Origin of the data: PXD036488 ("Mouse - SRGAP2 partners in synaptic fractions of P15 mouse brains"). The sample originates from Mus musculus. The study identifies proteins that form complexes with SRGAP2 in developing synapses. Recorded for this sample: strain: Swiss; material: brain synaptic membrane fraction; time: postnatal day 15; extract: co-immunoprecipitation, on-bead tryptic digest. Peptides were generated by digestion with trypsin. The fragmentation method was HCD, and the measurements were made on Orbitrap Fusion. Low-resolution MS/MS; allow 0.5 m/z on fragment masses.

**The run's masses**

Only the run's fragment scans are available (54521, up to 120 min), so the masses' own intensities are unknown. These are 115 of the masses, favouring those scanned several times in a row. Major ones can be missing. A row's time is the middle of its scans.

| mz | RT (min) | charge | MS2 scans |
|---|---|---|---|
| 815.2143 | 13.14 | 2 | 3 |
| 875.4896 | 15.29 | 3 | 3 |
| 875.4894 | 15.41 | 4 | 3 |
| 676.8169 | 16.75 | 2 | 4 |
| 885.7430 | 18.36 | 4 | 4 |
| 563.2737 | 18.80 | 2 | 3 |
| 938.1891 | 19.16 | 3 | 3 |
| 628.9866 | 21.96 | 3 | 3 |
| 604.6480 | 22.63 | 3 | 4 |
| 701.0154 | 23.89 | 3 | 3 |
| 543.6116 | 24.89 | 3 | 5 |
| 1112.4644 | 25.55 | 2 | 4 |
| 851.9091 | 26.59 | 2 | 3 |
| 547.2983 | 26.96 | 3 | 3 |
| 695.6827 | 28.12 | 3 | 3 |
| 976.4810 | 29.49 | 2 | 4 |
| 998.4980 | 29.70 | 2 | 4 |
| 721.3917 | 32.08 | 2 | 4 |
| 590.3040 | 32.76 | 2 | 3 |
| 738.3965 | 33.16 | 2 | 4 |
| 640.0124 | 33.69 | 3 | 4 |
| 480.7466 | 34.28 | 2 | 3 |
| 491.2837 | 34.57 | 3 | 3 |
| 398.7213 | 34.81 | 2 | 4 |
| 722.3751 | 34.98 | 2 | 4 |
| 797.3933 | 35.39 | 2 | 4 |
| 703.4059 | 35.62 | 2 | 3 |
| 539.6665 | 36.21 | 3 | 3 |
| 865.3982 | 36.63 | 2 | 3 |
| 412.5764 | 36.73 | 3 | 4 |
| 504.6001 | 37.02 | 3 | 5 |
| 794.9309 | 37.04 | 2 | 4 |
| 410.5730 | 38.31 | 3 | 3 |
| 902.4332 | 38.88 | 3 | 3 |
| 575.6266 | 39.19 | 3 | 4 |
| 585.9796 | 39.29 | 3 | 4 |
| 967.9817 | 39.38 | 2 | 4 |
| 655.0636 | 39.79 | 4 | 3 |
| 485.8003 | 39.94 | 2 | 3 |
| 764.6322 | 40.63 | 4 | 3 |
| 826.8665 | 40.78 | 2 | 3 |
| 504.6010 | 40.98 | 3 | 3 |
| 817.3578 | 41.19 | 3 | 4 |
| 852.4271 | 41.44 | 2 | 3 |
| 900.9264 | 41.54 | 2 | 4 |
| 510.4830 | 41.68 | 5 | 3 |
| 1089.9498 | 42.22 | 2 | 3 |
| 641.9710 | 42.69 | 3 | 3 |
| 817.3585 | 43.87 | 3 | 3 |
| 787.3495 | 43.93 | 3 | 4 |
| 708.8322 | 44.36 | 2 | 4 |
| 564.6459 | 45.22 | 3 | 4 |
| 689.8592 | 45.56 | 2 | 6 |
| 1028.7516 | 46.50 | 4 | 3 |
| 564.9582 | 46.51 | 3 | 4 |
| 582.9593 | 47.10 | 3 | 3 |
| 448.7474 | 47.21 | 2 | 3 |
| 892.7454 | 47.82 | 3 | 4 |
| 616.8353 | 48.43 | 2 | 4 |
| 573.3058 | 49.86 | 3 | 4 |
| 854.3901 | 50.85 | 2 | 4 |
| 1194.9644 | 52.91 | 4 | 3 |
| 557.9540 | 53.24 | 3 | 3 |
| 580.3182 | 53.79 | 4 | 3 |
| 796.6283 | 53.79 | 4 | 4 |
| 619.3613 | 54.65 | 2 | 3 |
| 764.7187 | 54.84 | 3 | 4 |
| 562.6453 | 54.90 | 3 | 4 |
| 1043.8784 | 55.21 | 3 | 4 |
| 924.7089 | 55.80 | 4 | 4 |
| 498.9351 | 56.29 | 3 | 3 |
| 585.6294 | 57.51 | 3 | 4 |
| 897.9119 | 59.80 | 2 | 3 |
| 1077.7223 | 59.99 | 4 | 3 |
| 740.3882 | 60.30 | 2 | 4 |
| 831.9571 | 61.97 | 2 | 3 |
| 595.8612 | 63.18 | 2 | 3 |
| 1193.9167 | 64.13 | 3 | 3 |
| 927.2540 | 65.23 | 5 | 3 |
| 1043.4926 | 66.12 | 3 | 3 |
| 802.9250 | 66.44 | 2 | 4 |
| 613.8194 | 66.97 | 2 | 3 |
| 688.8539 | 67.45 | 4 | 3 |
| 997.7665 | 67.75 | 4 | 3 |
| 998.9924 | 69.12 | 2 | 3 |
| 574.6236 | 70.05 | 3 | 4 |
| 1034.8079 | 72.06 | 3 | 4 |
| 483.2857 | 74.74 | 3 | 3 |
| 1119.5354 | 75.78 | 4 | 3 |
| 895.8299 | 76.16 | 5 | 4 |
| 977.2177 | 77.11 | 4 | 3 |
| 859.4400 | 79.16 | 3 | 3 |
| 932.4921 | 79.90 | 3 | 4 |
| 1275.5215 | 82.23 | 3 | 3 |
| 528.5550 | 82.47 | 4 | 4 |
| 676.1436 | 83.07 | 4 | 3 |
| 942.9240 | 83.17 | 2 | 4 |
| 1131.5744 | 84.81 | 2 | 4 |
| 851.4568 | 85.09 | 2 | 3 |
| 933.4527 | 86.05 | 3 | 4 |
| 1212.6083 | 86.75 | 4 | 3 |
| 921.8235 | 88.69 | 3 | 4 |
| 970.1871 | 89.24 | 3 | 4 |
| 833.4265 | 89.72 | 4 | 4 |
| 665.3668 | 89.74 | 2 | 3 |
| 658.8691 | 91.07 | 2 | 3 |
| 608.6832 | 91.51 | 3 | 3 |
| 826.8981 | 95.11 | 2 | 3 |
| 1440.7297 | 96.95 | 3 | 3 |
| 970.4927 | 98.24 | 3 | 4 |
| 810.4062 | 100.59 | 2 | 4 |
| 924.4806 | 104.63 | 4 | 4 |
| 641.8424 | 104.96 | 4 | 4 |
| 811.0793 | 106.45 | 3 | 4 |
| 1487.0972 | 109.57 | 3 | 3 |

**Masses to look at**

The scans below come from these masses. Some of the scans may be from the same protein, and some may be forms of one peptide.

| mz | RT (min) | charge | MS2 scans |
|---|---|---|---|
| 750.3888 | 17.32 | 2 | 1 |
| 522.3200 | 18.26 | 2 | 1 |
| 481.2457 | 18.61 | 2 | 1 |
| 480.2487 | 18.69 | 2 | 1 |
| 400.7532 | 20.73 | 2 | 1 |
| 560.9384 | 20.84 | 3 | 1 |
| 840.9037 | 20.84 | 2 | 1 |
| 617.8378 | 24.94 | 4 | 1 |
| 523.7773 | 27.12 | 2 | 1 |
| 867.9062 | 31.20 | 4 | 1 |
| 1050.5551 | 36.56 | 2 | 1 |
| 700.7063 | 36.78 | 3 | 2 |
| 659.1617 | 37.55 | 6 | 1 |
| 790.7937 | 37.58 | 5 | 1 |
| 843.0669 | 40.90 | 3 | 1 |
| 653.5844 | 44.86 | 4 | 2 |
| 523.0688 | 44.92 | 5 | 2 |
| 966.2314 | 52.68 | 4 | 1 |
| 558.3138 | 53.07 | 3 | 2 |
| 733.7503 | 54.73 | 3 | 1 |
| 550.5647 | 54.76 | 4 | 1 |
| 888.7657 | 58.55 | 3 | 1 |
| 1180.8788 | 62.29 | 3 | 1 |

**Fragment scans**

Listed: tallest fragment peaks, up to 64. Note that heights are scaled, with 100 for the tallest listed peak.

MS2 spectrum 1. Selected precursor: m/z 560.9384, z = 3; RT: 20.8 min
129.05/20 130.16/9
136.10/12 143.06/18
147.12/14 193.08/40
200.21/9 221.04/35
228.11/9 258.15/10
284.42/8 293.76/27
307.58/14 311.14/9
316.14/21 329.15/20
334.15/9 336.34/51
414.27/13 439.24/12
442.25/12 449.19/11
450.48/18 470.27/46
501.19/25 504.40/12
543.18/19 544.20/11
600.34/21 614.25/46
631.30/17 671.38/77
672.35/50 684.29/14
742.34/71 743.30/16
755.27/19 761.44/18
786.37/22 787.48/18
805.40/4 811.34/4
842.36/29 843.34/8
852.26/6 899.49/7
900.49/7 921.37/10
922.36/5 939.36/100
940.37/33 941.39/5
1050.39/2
Leading candidate: AASRDLQPSANMYEK (very high)
Peak identities:
y1-H2O 129.05
Imm-Y 136.10
b2 143.06
y1 147.12
y2-H2O 258.15
b6^2 307.58
y3 439.24
y8^2 470.27
b5 501.19
b6 614.25
y5 684.29
b7 742.34
b7 iso1 743.30
y6 755.27
y14^2 805.40
y7 842.36
y7 iso1 843.34
y8-H2O 921.37
y8 939.36
y8 iso1 940.37
y9-NH3 1050.39

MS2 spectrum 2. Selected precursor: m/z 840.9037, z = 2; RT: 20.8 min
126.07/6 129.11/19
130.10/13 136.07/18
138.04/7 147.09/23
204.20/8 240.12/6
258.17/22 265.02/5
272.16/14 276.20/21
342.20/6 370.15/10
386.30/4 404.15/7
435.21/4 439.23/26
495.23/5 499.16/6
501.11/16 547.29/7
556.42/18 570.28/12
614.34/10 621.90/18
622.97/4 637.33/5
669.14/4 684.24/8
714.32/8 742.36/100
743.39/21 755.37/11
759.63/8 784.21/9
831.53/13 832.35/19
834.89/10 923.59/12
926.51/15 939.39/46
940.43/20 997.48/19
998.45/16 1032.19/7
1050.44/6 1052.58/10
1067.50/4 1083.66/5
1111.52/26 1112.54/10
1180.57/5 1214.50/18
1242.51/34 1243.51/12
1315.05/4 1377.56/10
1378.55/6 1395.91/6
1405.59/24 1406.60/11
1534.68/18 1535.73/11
Same neutral mass as scan 1, in a different charge state and at about the same time. Shared peaks include that scan's b5, b6, b7, y1, y3, y5, y6 and y8.
Leading candidate: AASRDLQPSANMYEK (very high)
Peak identities:
b2-NH3 126.07
y1-H2O 129.11
Imm-Y 136.07
y1 147.09
y2-H2O 258.17
y2 276.20
b4 386.30
y3 439.23
b5 501.11
b11^2 556.42
y4 570.28
b6 614.34
b12^2 621.90
y5 684.24
a7 714.32
b7 742.36
b7 iso1 743.39
y6 755.37
b9 926.51
y8 939.39
y8 iso1 940.43
b10 997.48
y9-NH3 1050.44
y9 1067.50
b11 1111.52
b11 iso1 1112.54
y10 1180.57
b12 1242.51
b12 iso1 1243.51
b13 1405.59
b13 iso1 1406.60
b14 1534.68
b14 iso1 1535.73

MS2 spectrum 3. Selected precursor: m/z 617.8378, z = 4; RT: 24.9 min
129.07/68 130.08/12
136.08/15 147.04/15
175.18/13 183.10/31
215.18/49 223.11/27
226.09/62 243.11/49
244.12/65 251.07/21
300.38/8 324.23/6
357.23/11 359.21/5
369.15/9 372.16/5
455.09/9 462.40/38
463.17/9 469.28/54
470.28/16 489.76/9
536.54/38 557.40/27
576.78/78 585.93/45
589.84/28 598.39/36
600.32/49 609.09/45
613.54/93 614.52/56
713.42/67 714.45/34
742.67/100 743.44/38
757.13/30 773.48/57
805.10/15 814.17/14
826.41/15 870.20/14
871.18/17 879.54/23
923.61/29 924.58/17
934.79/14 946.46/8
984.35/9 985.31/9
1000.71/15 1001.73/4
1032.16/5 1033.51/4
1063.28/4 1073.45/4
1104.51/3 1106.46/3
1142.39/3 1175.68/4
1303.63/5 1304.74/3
Leading candidate: LETEKMEERAEAKPILMPKPK (very high)
Peak identities:
y1-H2O 129.07
y1 147.04
a2 215.18
y2-H2O 226.09
b2 243.11
y2 244.12
y6^2 357.23
y3 372.16
y8^2 462.40
y4 469.28
y4 iso1 470.28
b15^3 585.93
y5 600.32
b10^2 609.09
p-H2O^4 613.54
y6 713.42
y6 iso1 714.45
b19^3 or y19^3 742.67
b13^2 773.48
y7 826.41
y8 923.61
y8 iso1 924.58
y16^2 or b16^2 934.79
b17^2 1000.71
y18^2 1063.28

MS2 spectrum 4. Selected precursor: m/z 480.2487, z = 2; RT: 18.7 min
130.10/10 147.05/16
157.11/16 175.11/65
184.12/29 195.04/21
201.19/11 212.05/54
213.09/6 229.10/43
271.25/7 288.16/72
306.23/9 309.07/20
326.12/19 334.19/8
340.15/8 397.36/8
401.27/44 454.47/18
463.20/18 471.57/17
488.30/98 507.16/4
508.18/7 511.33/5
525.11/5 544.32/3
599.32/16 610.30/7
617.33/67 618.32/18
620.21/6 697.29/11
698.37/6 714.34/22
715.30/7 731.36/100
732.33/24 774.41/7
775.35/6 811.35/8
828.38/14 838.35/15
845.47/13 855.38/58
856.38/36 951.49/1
Leading candidate: NNNESILR (very high)
Peak identities:
y1-H2O 157.11
y1 175.11
a2 201.19
b2-NH3 212.05
b2 229.10
y2-NH3 271.25
y2 288.16
y5^2 309.07
b3-NH3 326.12
y3 401.27
y4 488.30
y5-H2O 599.32
y5 617.33
y5 iso1 618.32
y6-NH3 714.34
y6-NH3 iso1 715.30
y6 731.36
y6 iso1 732.33
y7-NH3 828.38
y7 845.47

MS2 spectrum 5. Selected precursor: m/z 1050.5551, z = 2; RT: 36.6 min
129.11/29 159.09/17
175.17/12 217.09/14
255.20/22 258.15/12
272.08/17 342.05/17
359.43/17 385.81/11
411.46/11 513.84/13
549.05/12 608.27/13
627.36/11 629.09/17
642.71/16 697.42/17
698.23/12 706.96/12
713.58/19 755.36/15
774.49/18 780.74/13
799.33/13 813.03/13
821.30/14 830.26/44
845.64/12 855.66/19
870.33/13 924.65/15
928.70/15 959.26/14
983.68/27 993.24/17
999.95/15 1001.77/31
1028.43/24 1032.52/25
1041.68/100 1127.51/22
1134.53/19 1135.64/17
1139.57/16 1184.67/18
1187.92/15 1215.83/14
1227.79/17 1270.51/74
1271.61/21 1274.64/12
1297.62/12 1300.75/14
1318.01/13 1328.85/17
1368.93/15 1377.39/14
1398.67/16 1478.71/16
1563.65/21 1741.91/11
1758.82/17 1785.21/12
Leading candidate: LLASGPSAGGSRTDTSGLLSPR (high)
Peak identities:
y1 175.17
y2 272.08
y3-NH3 342.05
b7-H2O 608.27
b8 697.42
y8 830.26
y10-H2O 1028.43
p-H2O^2 1041.68
b14 1270.51
b14 iso1 1271.61
b19 1741.91

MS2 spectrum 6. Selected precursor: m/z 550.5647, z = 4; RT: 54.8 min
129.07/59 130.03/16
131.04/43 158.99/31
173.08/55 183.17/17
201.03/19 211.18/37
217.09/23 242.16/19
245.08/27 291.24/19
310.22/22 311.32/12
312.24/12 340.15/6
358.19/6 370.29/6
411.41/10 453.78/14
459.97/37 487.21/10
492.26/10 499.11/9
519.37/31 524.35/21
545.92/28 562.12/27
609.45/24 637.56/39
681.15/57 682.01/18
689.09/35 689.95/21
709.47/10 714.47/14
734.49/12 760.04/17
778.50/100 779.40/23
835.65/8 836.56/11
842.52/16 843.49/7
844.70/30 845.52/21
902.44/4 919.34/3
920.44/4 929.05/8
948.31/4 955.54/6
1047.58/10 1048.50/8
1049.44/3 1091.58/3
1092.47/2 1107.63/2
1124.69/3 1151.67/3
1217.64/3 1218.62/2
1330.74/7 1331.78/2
Leading candidate: SAMLLKPQLGLGAMSRLPSTK (very high)
Peak identities:
y1-H2O 129.07
a2 131.04
b2 158.99
y14^3 487.21
b9^2 492.26
y15^3 519.37
y10^2 524.35
y16^3 562.12
y12^2 609.45
y18^3 637.56
y19^3 681.15
y15^2 778.50
y16^2 842.52
y8-NH3 902.44
y8 919.34
y18^2 955.54
y10 1047.58
y10 iso1 1048.50
y12 1217.64
y13 1330.74
y13 iso1 1331.78

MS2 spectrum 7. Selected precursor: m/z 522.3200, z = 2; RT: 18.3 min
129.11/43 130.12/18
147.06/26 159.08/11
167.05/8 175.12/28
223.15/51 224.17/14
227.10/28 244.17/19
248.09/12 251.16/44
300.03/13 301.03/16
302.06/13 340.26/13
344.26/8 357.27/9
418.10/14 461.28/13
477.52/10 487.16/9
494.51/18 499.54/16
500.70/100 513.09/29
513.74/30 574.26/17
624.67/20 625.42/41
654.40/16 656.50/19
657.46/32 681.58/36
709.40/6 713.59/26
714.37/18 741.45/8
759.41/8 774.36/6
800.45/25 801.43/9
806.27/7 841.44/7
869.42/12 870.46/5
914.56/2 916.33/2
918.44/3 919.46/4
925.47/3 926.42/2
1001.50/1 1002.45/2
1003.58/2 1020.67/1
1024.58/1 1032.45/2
Leading candidate: SRILIASQR (very high)
Peak identities:
y1 175.12
b2-NH3 227.10
b2 244.17
b3-NH3 340.26
y6^2 344.26
b3 357.27
y4 461.28
p-H2O^2 513.09
y5 574.26
b6 654.40
b7 741.45
y7 800.45
y7 iso1 801.43
a8 841.44
b8 869.42
b8 iso1 870.46

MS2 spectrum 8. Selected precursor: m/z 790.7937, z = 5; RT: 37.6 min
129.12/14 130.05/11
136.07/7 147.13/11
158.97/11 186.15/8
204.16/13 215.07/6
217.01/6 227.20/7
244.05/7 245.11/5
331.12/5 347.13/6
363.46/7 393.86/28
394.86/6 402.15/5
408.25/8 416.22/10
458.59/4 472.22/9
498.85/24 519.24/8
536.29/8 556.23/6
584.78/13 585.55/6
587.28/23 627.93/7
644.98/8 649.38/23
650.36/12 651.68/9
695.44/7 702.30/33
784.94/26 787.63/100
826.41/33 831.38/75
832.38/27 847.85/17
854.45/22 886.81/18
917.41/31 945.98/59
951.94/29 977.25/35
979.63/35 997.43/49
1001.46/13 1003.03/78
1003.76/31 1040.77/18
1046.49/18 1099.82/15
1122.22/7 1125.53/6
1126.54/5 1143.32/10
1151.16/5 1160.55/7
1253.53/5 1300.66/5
Leading candidate: SRDLDDELGNSNLSRPQYHSHFQKEPLHLQGFGK (very high)
Peak identities:
y1-H2O 129.12
Imm-Y 136.07
y1 147.13
y2-H2O 186.15
y2 204.16
b2-NH3 227.20
b2 244.05
a3 331.12
y7^2 393.86
y4 408.25
b7^2 416.22
b4 472.22
y9^2 498.85
y5-NH3 519.24
y5 536.29
b5 587.28
y6 649.38
y6 iso1 650.36
b6 702.30
b7 831.38
b7 iso1 832.38
y24^3 or y16^2 945.98
y9-NH3 or b25-H2O^3 979.63
b9 1001.46
y26^3 1003.03
y27^3 1040.77
b19^2 1099.82
y29^3 1122.22
y10 1125.53
y10 iso1 1126.54
b20^2 1143.32
y30^3 1160.55
y11 1253.53

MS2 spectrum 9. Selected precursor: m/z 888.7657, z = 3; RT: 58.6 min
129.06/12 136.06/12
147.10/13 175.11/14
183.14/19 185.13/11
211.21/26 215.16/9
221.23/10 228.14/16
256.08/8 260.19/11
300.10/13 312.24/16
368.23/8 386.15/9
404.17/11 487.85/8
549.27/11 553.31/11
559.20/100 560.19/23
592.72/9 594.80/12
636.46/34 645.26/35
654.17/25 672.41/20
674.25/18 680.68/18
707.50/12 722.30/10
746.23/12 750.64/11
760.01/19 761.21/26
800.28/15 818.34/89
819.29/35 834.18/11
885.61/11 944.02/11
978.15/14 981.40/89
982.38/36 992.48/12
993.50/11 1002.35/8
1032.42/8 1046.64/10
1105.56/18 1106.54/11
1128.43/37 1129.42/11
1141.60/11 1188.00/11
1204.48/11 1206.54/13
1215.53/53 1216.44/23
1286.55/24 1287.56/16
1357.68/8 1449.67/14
Leading candidate: SSASAIHPPGSLTTAASFYGSDPSDLK (very high)
Peak identities:
y1-H2O 129.06
Imm-Y 136.06
y1 147.10
b2 175.11
y2 260.19
b5-H2O 386.15
b5 404.17
b12^2 553.31
y5 559.20
y5 iso1 560.19
b13-H2O^2 594.80
b14-H2O^2 645.26
b7 or b14^2 654.17
y6 674.25
b17-H2O^2 760.01
y7 761.21
y8-H2O 800.28
y8 818.34
y8 iso1 819.29
y9 981.40
y9 iso1 982.38
b11 992.48
b12 1105.56
b12 iso1 1106.54
y10 1128.43
y10 iso1 1129.42
b13 1206.54
y11 1215.53
y11 iso1 1216.44
y12 1286.55
y12 iso1 1287.56
y13 1357.68
b16 1449.67

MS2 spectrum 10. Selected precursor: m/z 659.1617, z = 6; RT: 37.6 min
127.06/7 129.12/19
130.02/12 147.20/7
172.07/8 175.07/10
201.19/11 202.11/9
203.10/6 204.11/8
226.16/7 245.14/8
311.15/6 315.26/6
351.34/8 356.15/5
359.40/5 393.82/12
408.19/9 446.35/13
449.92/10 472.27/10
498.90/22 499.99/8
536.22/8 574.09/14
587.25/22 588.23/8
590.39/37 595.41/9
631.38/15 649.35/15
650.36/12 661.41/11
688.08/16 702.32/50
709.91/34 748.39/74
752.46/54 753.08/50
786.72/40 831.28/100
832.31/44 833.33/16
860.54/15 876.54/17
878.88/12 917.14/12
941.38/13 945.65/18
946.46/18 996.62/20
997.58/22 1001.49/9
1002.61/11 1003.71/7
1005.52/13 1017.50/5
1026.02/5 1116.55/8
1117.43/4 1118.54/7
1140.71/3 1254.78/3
Same neutral mass as scan 8, at another charge and at about the same time. Recurring here: that scan's b9, y1, y2, y4, y5, y6, y7^2 and y9^2.
Leading candidate: SRDLDDELGNSNLSRPQYHSHFQKEPLHLQGFGK (very high)
Peak identities:
y1-H2O 129.12
y1 147.20
y2 204.11
b2-H2O 226.16
y3 351.34
y7^2 393.82
y4 408.19
b4 472.27
y9^2 498.90
y5 536.22
b5 587.25
b5 iso1 588.23
y6-H2O 631.38
y6 649.35
b6 702.32
b7 831.28
b7 iso1 832.31
y22^3 878.88
y23^3 917.14
y16^2 945.65
y9 996.62
b9 1001.49

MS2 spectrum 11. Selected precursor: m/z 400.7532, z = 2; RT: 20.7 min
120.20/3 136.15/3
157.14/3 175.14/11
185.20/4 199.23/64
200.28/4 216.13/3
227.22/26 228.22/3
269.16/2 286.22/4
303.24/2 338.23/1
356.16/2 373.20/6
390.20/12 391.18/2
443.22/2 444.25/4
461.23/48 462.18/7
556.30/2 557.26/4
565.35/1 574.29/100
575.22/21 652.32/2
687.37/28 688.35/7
Compared with scan 7, the neutral mass is about 243.13 Da lighter. The peaks in common include scan 7's y1, y4 and y5.
Leading candidate: ILIASQR (very high)
Peak identities:
y1-H2O 157.14
y1 175.14
a2 199.23
b2 227.22
y2-NH3 286.22
y2 303.24
y3-NH3 373.20
y3 390.20
y3 iso1 391.18
y4-H2O 443.22
y4-NH3 444.25
y4 461.23
y4 iso1 462.18
y5-H2O 556.30
y5-NH3 557.26
y5 574.29
y5 iso1 575.22
y6 687.37
y6 iso1 688.35

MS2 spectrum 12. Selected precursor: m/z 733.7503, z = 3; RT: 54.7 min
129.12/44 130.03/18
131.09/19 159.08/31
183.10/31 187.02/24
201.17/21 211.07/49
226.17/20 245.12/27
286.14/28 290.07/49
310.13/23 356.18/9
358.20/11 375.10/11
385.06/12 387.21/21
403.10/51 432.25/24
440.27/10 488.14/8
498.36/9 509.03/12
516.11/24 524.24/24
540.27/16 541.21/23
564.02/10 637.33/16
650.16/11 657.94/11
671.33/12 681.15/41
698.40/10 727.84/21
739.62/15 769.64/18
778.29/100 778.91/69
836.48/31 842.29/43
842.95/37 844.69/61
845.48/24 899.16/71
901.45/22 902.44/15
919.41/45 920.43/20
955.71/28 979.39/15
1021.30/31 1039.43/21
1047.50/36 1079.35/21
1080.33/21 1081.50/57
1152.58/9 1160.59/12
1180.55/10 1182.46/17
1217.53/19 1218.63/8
Same neutral mass as scan 6, at another charge and at about the same time. The peaks in common include scan 6's y10, y10^2, y12, y15^2, y16^2, y18^2, y18^3 and y19^3.
Leading candidate: SAMLLKPQLGLGAMSRLPSTK (very high)
Peak identities:
y1-H2O 129.12
a2 131.09
b2 159.08
b3 290.07
a4 375.10
b4 403.10
y4 432.25
y10^2 524.24
y18^3 637.33
y19^3 681.15
p-H2O^3 727.84
y15^2 778.29
y16^2 842.29
y17^2 899.16
y8-H2O 901.45
y8 919.41
y8 iso1 920.43
y18^2 955.71
y19^2 1021.30
b10 1039.43
y10 1047.50
b11 1152.58
y11 1160.59
y12 1217.53
y12 iso1 1218.63

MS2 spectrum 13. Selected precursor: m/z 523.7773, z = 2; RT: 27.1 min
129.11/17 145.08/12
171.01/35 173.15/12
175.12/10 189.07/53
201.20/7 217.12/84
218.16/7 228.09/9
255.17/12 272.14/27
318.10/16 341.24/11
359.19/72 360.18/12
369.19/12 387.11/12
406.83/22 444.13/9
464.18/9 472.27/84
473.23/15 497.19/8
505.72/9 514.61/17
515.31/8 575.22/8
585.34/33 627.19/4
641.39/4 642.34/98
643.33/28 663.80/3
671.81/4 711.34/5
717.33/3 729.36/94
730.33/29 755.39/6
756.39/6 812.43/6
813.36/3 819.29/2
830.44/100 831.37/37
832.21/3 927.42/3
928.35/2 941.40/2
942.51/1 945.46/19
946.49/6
Against scan 5, this peptide measures about 1053.56 Da lighter. Shared peaks include that scan's y1, y2 and y8. Shifted by that mass: that scan's b14 to 217.12 (b2 here).
Leading candidate: TDTSGLLSPR (very high)
Peak identities:
y1 175.12
a2 189.07
b2 217.12
y2-NH3 255.17
y2 272.14
b3 318.10
y3-H2O 341.24
y3 359.19
y3 iso1 360.18
b4-H2O 387.11
y8-H2O^2 406.83
b5-H2O 444.13
y9-H2O^2 464.18
y4 472.27
p-H2O^2 514.61
b6 575.22
y5 585.34
y6 642.34
y6 iso1 643.33
y7-H2O 711.34
y7 729.36
y7 iso1 730.33
y8-H2O 812.43
y8 830.44
y8 iso1 831.37
y9-H2O 927.42
y9 945.46
y9 iso1 946.49

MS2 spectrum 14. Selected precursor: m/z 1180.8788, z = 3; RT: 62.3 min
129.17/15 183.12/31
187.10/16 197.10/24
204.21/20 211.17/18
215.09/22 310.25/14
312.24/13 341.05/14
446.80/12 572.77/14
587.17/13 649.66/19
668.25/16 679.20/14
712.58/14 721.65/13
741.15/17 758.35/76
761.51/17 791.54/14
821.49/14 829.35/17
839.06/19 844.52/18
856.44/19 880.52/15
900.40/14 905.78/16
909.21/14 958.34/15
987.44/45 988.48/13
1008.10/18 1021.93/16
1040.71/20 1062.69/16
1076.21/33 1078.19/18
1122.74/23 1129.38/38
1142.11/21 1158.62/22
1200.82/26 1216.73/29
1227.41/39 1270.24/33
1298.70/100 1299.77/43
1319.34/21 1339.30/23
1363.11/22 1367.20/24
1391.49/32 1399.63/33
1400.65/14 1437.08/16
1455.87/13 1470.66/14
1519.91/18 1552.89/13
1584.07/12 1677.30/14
Leading candidate: RGSS(ph)LEEMTGVSAGVEGSQQATPTLSAAPAGEAGTR (low); RGS(ph)SLEEMTGVSAGVEGSQQATPTLSAAPAGEAGTR (low)
Positional isomers that this scan does not fully resolve.
Peak identities for the leading candidate:
b2-NH3 197.10
b14^2 721.65
y8 758.35
y9 829.35
y10 900.40
y11 987.44
y11 iso1 988.48
b11-H3PO4 1129.38
b11 1227.41
y14 1298.70
y14 iso1 1299.77
y15 1399.63
y15 iso1 1400.65
b31-H3PO4^2 1455.87
y16 1470.66

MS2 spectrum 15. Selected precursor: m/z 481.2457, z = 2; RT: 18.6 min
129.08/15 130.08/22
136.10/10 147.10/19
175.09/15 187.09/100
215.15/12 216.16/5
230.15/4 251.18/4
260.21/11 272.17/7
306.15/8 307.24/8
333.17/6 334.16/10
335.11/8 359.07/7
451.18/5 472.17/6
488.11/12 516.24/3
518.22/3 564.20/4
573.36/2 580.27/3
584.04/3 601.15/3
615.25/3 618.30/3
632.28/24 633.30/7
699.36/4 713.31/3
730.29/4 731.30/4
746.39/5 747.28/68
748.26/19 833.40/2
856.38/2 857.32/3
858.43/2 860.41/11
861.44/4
Leading candidate: TLDNEELK (very high)
Peak identities:
y1-H2O 129.08
y1-NH3 130.08
y1 147.10
a2 187.09
b2 215.15
y2 260.21
y4 518.22
b5 573.36
y5-NH3 615.25
y5 632.28
y5 iso1 633.30
y6-NH3 730.29
y6 747.28
y6 iso1 748.26
y7 860.41
y7 iso1 861.44

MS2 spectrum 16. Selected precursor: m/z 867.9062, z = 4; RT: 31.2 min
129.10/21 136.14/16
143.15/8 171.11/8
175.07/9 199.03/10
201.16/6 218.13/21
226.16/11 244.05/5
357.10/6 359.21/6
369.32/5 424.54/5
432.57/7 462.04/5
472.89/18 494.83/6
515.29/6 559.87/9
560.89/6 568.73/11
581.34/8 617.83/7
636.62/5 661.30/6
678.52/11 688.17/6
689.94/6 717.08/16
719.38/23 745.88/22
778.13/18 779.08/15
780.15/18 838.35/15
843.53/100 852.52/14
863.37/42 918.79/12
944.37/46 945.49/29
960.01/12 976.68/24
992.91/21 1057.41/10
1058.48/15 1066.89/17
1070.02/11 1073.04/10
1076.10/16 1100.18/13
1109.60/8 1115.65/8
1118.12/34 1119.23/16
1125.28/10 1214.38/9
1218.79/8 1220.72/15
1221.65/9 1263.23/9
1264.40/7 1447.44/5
Leading candidate: TPASHSPGKGFS(ph)PGEGTSEGNSVYLPKPSTSEAK (low); TPASHS(ph)PGKGFSPGEGTSEGNSVYLPKPSTSEAK (very low)
Positional isomers that this scan does not fully resolve.
Peak identities for the leading candidate:
y1-H2O 129.10
Imm-Y 136.14
a2 171.11
b2 199.03
y2-NH3 201.16
y2 218.13
b4 357.10
y9^2 472.89
b12-H3PO4^2 568.73
b6 581.34
b7-NH3 661.30
y7 719.38
y22^3 745.88
b17^2 838.35
p-H3PO4^4 843.53
b9 863.37
y9 944.37
y9 iso1 945.49
y19^2 976.68
b22-NH3^2 or b22-H2O^2 1066.89
y22^2 1118.12
b23^2 1125.28
b25-H3PO4^2 1214.38
y11 1220.72
y11 iso1 1221.65
b25^2 1263.23

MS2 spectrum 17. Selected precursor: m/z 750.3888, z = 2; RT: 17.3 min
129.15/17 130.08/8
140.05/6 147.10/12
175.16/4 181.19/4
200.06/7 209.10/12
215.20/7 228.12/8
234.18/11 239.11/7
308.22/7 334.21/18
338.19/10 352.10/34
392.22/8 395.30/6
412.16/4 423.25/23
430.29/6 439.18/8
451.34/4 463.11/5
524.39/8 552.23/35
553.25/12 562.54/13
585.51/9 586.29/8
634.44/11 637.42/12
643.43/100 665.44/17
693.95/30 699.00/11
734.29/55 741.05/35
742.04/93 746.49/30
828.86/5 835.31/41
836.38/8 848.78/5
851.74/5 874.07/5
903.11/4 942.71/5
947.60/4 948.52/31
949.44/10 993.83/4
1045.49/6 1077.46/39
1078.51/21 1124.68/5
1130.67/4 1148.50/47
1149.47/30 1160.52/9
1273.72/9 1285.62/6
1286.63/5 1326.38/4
Leading candidate: ITHAELTPSSASASK (very high)
Peak identities:
y1-H2O 129.15
y1 147.10
b2 215.20
y2 234.18
b3-H2O 334.21
b3 352.10
y4 392.22
a4 395.30
b4 423.25
y5 463.11
a5 524.39
b5 552.23
b5 iso1 553.25
y7 or a6 637.42
y13^2 643.43
b6 665.44
y14^2 693.95
y8 734.29
p-H2O^2 741.05
y9 835.31
y9 iso1 836.38
y10 948.52
y10 iso1 949.44
y11 1077.46
y11 iso1 1078.51
y12-H2O 1130.67
y12 1148.50
y12 iso1 1149.47
y13 1285.62
y13 iso1 1286.63

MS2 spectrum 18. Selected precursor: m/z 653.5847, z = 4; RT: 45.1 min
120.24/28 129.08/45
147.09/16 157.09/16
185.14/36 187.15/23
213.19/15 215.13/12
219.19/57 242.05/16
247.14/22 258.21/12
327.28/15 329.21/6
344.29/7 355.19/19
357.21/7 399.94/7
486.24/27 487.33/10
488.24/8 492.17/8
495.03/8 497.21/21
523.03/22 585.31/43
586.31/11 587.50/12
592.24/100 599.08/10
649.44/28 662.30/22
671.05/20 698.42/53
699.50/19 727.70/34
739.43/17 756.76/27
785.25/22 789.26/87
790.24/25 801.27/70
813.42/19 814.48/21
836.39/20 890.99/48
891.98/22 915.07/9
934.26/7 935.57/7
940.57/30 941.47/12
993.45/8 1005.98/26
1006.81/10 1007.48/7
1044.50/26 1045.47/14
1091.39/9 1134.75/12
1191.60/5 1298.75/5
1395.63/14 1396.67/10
Leading candidate: VFPSGLMVSGIKPPAHHFSQMSEK (very high)
Peak identities:
Imm-F 120.24
y1-H2O 129.08
y1 147.09
a2 219.19
b2 247.14
y2-H2O 258.21
b3 344.29
y6^2 355.19
y8^2 497.21
y18^3 671.05
y12^2 698.42
y20^3 727.70
y21^3 756.76
y22^3 789.26
b8-H2O 813.42
y16^2 890.99
y17^2 940.57
y8 993.45
y18^2 1005.98
y20^2 1091.39
y21^2 1134.75
y11 1298.75
y12 1395.63
y12 iso1 1396.67

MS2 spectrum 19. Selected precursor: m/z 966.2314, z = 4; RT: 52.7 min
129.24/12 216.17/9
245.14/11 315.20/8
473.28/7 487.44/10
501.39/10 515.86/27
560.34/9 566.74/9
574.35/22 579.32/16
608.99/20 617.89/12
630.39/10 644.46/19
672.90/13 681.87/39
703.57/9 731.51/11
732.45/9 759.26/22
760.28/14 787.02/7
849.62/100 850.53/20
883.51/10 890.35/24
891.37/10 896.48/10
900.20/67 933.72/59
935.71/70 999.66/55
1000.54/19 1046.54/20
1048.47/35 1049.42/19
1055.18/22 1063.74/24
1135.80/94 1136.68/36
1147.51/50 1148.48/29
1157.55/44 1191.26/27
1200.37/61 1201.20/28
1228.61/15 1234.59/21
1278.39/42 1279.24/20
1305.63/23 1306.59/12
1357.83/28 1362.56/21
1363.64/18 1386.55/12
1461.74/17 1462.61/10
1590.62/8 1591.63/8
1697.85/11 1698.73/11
Leading candidate: RGSSLEEMTGVSAGVEGSQQATPTLSAAPAGEAGTRLTGK via the M+2 peak (low); RGSSLEEMTGVSAGVEGSQ(deam)QATPTLSAAPAGEAGTRLTGK via the M+1 peak (very low); RGSSLEEMTGVSAGVEGSQQ(deam)ATPTLSAAPAGEAGTRLTGK via the M+1 peak (very low)
Either deamidation, or the instrument picked a heavier isotope.
Peak identities for the leading candidate:
a5 473.28
y5 574.35
y12^2 579.32
b12^2 617.89
b6 630.39
b14^2 681.87
b15^2 731.51
b7 759.26
b7 iso1 760.28
b16-H2O^2 787.02
y18^2 849.62
b8 890.35
b8 iso1 891.37
y19^2 900.20
y20^2 935.71
y21^2 999.66
b10 1048.47
b10 iso1 1049.42
y22^2 1063.74
y24^2 1135.80
b11 1147.51
b11 iso1 1148.48
y12 1157.55
y25-H2O^2 1191.26
y25^2 1200.37
y13 1228.61
b12 1234.59
y27^2 1278.39
b13 1305.63
b13 iso1 1306.59
b14 1362.56
b14 iso1 1363.64
y15 1386.55
b15 1461.74
b15 iso1 1462.61
b16 1590.62
b16 iso1 1591.63
y18 1697.85
y18 iso1 1698.73

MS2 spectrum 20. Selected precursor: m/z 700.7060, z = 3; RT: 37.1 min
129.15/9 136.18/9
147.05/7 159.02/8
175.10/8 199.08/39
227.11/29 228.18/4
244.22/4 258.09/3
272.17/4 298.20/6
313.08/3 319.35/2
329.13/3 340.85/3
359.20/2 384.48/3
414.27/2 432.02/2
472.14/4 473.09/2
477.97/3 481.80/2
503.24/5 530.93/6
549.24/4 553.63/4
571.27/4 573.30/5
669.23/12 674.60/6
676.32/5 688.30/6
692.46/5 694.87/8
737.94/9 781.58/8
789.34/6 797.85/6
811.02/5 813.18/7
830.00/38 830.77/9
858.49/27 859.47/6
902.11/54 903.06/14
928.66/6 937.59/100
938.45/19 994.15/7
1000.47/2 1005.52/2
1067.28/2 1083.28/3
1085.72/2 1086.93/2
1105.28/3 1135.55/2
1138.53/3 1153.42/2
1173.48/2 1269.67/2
Relative to scan 13, this peptide measures about 1053.56 Da heavier. The peaks in common include that scan's y1, y2, y3 and y4.
Leading candidate: LLASGPSAGGSRTDTSGLLSPR (very high)
Peak identities:
y1 175.10
a2 199.08
b2 227.11
y2 272.17
b3 298.20
y3 359.20
y4 472.14
a8 669.23
p-H2O^3 694.87
y15^2 737.94
y16^2 781.58
y17^2 830.00
y18^2 858.49
y19^2 902.11
y20^2 937.59
y21^2 994.15

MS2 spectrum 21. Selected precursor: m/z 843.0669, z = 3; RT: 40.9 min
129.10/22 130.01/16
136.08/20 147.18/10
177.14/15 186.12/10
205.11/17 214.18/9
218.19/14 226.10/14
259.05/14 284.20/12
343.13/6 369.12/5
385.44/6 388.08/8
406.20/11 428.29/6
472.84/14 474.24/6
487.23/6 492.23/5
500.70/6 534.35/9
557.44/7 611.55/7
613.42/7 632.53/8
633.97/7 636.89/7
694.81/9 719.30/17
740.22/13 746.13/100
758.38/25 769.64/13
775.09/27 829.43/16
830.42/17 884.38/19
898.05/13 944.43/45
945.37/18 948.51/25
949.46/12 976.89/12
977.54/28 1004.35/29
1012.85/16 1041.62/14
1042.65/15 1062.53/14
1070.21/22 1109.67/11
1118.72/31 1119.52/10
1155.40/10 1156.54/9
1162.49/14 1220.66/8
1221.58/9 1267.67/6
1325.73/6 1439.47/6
Leading candidate: GFSPGEGTSEGN(deam)SVYLPKPSTSEAK (moderate)
Peak identities:
y1-H2O 129.10
Imm-Y 136.08
y1 147.18
a2 177.14
b2 205.11
y2 218.19
b5-H2O 428.29
y9^2 472.84
y20^3 or y13-H2O^2 694.81
y7 719.30
y22^3 746.13
y23^3 775.09
y8-H2O 829.43
y8-NH3 830.42
y17^2 898.05
y9 944.43
y9 iso1 945.37
y18^2 948.51
y19^2 976.89
y20^2 1041.62
y21^2 1070.21
y22-H2O^2 1109.67
y22^2 1118.72
b23^2 1155.40
y23^2 1162.49
y11 1220.66

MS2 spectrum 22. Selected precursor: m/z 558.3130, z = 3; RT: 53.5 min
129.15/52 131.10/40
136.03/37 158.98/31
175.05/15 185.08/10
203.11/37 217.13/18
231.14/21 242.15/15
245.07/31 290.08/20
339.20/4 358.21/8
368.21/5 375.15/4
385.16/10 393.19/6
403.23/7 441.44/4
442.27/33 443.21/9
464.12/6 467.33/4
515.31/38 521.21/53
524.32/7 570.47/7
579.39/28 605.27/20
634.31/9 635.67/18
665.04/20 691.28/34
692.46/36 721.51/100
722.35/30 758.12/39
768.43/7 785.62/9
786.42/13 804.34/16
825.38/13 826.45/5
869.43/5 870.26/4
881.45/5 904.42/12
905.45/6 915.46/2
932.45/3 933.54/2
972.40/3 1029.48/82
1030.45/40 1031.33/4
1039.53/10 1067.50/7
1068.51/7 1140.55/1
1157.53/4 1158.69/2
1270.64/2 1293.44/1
Relative to scan 12, the neutral mass is about 526.31 Da lighter. The peaks in common include that scan's b2, b3, b4 and b10. Shifted by that mass, divided by the ion's charge: scan 12's y8 to 393.19 (y3 here), y10 to 521.21 (y5 here), y11 to 634.31 (y6 here), y12 to 691.28 (y7 here), y15^2 to 515.31 (y10^2 here).
Leading candidate: SAMLLKPQLGLGAMSR (very high)
Peak identities:
a2 131.10
b2 158.98
y1 175.05
y2-NH3 245.07
b3 290.08
b4-H2O 385.16
y3 393.19
b4 403.23
y4 464.12
y10^2 515.31
y5 521.21
y11^2 579.39
b12^2 605.27
y6 634.31
y12^2 635.67
y7 691.28
y13^2 692.46
y14^2 758.12
y8 804.34
b8 869.43
y9-NH3 915.46
y9 932.45
y9 iso1 933.54
y10 1029.48
y10 iso1 1030.45
b10 1039.53
y11 1157.53
y11 iso1 1158.69
y12 1270.64

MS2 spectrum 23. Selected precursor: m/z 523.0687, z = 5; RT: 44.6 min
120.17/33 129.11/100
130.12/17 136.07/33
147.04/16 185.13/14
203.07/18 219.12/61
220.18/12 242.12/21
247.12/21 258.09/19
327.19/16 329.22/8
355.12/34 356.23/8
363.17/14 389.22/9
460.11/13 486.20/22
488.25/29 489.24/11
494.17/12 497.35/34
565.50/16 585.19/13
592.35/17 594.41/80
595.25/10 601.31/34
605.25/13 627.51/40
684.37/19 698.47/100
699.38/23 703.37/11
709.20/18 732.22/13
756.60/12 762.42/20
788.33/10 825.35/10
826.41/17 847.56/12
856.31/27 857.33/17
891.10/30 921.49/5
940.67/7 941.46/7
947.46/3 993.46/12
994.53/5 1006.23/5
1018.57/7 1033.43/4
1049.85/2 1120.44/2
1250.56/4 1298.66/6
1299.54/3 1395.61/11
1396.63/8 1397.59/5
Same neutral mass as scan 18, at another charge. The peaks in common include scan 18's y8, y8^2, y11, y12, y12^2, y16^2, y17^2 and y18^2.
Leading candidate: VFPSGLMVSGIKPPAHHFSQMSEK (very high)
Peak identities:
Imm-F 120.17
y1-H2O 129.11
y1 147.04
a2 219.12
b2 247.12
y2-H2O 258.09
b3-NH3 327.19
y6^2 355.12
y3 363.17
b5 488.25
b5 iso1 489.24
y4 494.17
y8^2 497.35
y16^3 594.41
b6 601.31
y5-NH3 605.25
y17^3 627.51
y12^2 698.47
y6 709.20
b7 or b15-H2O^2 732.22
y13^2 762.42
y15^2 847.56
y7 856.31
y7 iso1 857.33
y16^2 891.10
y17^2 940.67
a10 947.46
y8 993.46
y8 iso1 994.53
y18^2 1006.23
y11 1298.66
y11 iso1 1299.54
y12 1395.61
y12 iso1 1396.63

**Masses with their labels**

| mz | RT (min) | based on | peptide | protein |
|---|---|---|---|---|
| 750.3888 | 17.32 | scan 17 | ITHAELTPSSASASK | Mtus2 |
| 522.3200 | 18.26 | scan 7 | SRILIASQR | Mtus2 |
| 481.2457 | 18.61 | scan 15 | TLDNEELK | Mtus2 |
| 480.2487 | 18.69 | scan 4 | NNNESILR | Mtus2 |
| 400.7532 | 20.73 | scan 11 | ILIASQR | Mtus2 |
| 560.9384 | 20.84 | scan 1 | AASRDLQPSANMYEK | Mtus2 |
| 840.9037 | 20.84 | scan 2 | AASRDLQPSANMYEK | Mtus2 |
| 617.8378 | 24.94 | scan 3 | LETEKMEERAEAKPILMPKPK | Mtus2 |
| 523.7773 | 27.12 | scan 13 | TDTSGLLSPR | Mtus2 |
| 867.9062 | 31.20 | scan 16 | TPASHSPGKGFS(ph)PGEGTSEGNSVYLPKPSTSEAK (site uncertain) | Mtus2 |
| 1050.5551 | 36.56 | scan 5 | LLASGPSAGGSRTDTSGLLSPR | Mtus2 |
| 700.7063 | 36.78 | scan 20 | LLASGPSAGGSRTDTSGLLSPR | Mtus2 |
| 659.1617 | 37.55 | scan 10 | SRDLDDELGNSNLSRPQYHSHFQKEPLHLQGFGK | Mtus2 |
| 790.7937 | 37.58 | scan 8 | SRDLDDELGNSNLSRPQYHSHFQKEPLHLQGFGK | Mtus2 |
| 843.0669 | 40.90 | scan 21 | GFSPGEGTSEGN(deam)SVYLPKPSTSEAK (uncertain) | Mtus2, if the peptide is right |
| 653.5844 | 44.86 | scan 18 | VFPSGLMVSGIKPPAHHFSQMSEK | Mtus2 |
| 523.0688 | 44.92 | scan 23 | VFPSGLMVSGIKPPAHHFSQMSEK | Mtus2 |
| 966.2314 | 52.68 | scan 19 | RGSSLEEMTGVSAGVEGSQQATPTLSAAPAGEAGTRLTGK via the M+2 peak (uncertain) | Mtus2 |
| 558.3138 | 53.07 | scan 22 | SAMLLKPQLGLGAMSR | Mtus2 |
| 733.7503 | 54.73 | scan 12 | SAMLLKPQLGLGAMSRLPSTK | Mtus2 |
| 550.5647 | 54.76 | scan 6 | SAMLLKPQLGLGAMSRLPSTK | Mtus2 |
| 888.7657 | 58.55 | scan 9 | SSASAIHPPGSLTTAASFYGSDPSDLK | Mtus2 |
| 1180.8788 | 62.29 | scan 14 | RGSS(ph)LEEMTGVSAGVEGSQQATPTLSAAPAGEAGTR (only a guess) | Mtus2, if the peptide is right |

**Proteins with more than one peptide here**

- Scans 1, 2, 3, 4, 5, 6, 7, 8, 9, 10, 11, 12, 13, 15, 16, 17, 18, 19, 20, 22 and 23: 16 peptides of Microtubule-associated tumor suppressor candidate 2 homolog (Mtus2, Q3UHD3). These scans cover residues 24-31, 53-86, 164-171, 212-245, 267-281, 362-401, 457-478, 603-623, 669-683, 693-716 and 747-803 of its 1353 residues. Scans 14 and 21 may belong here too.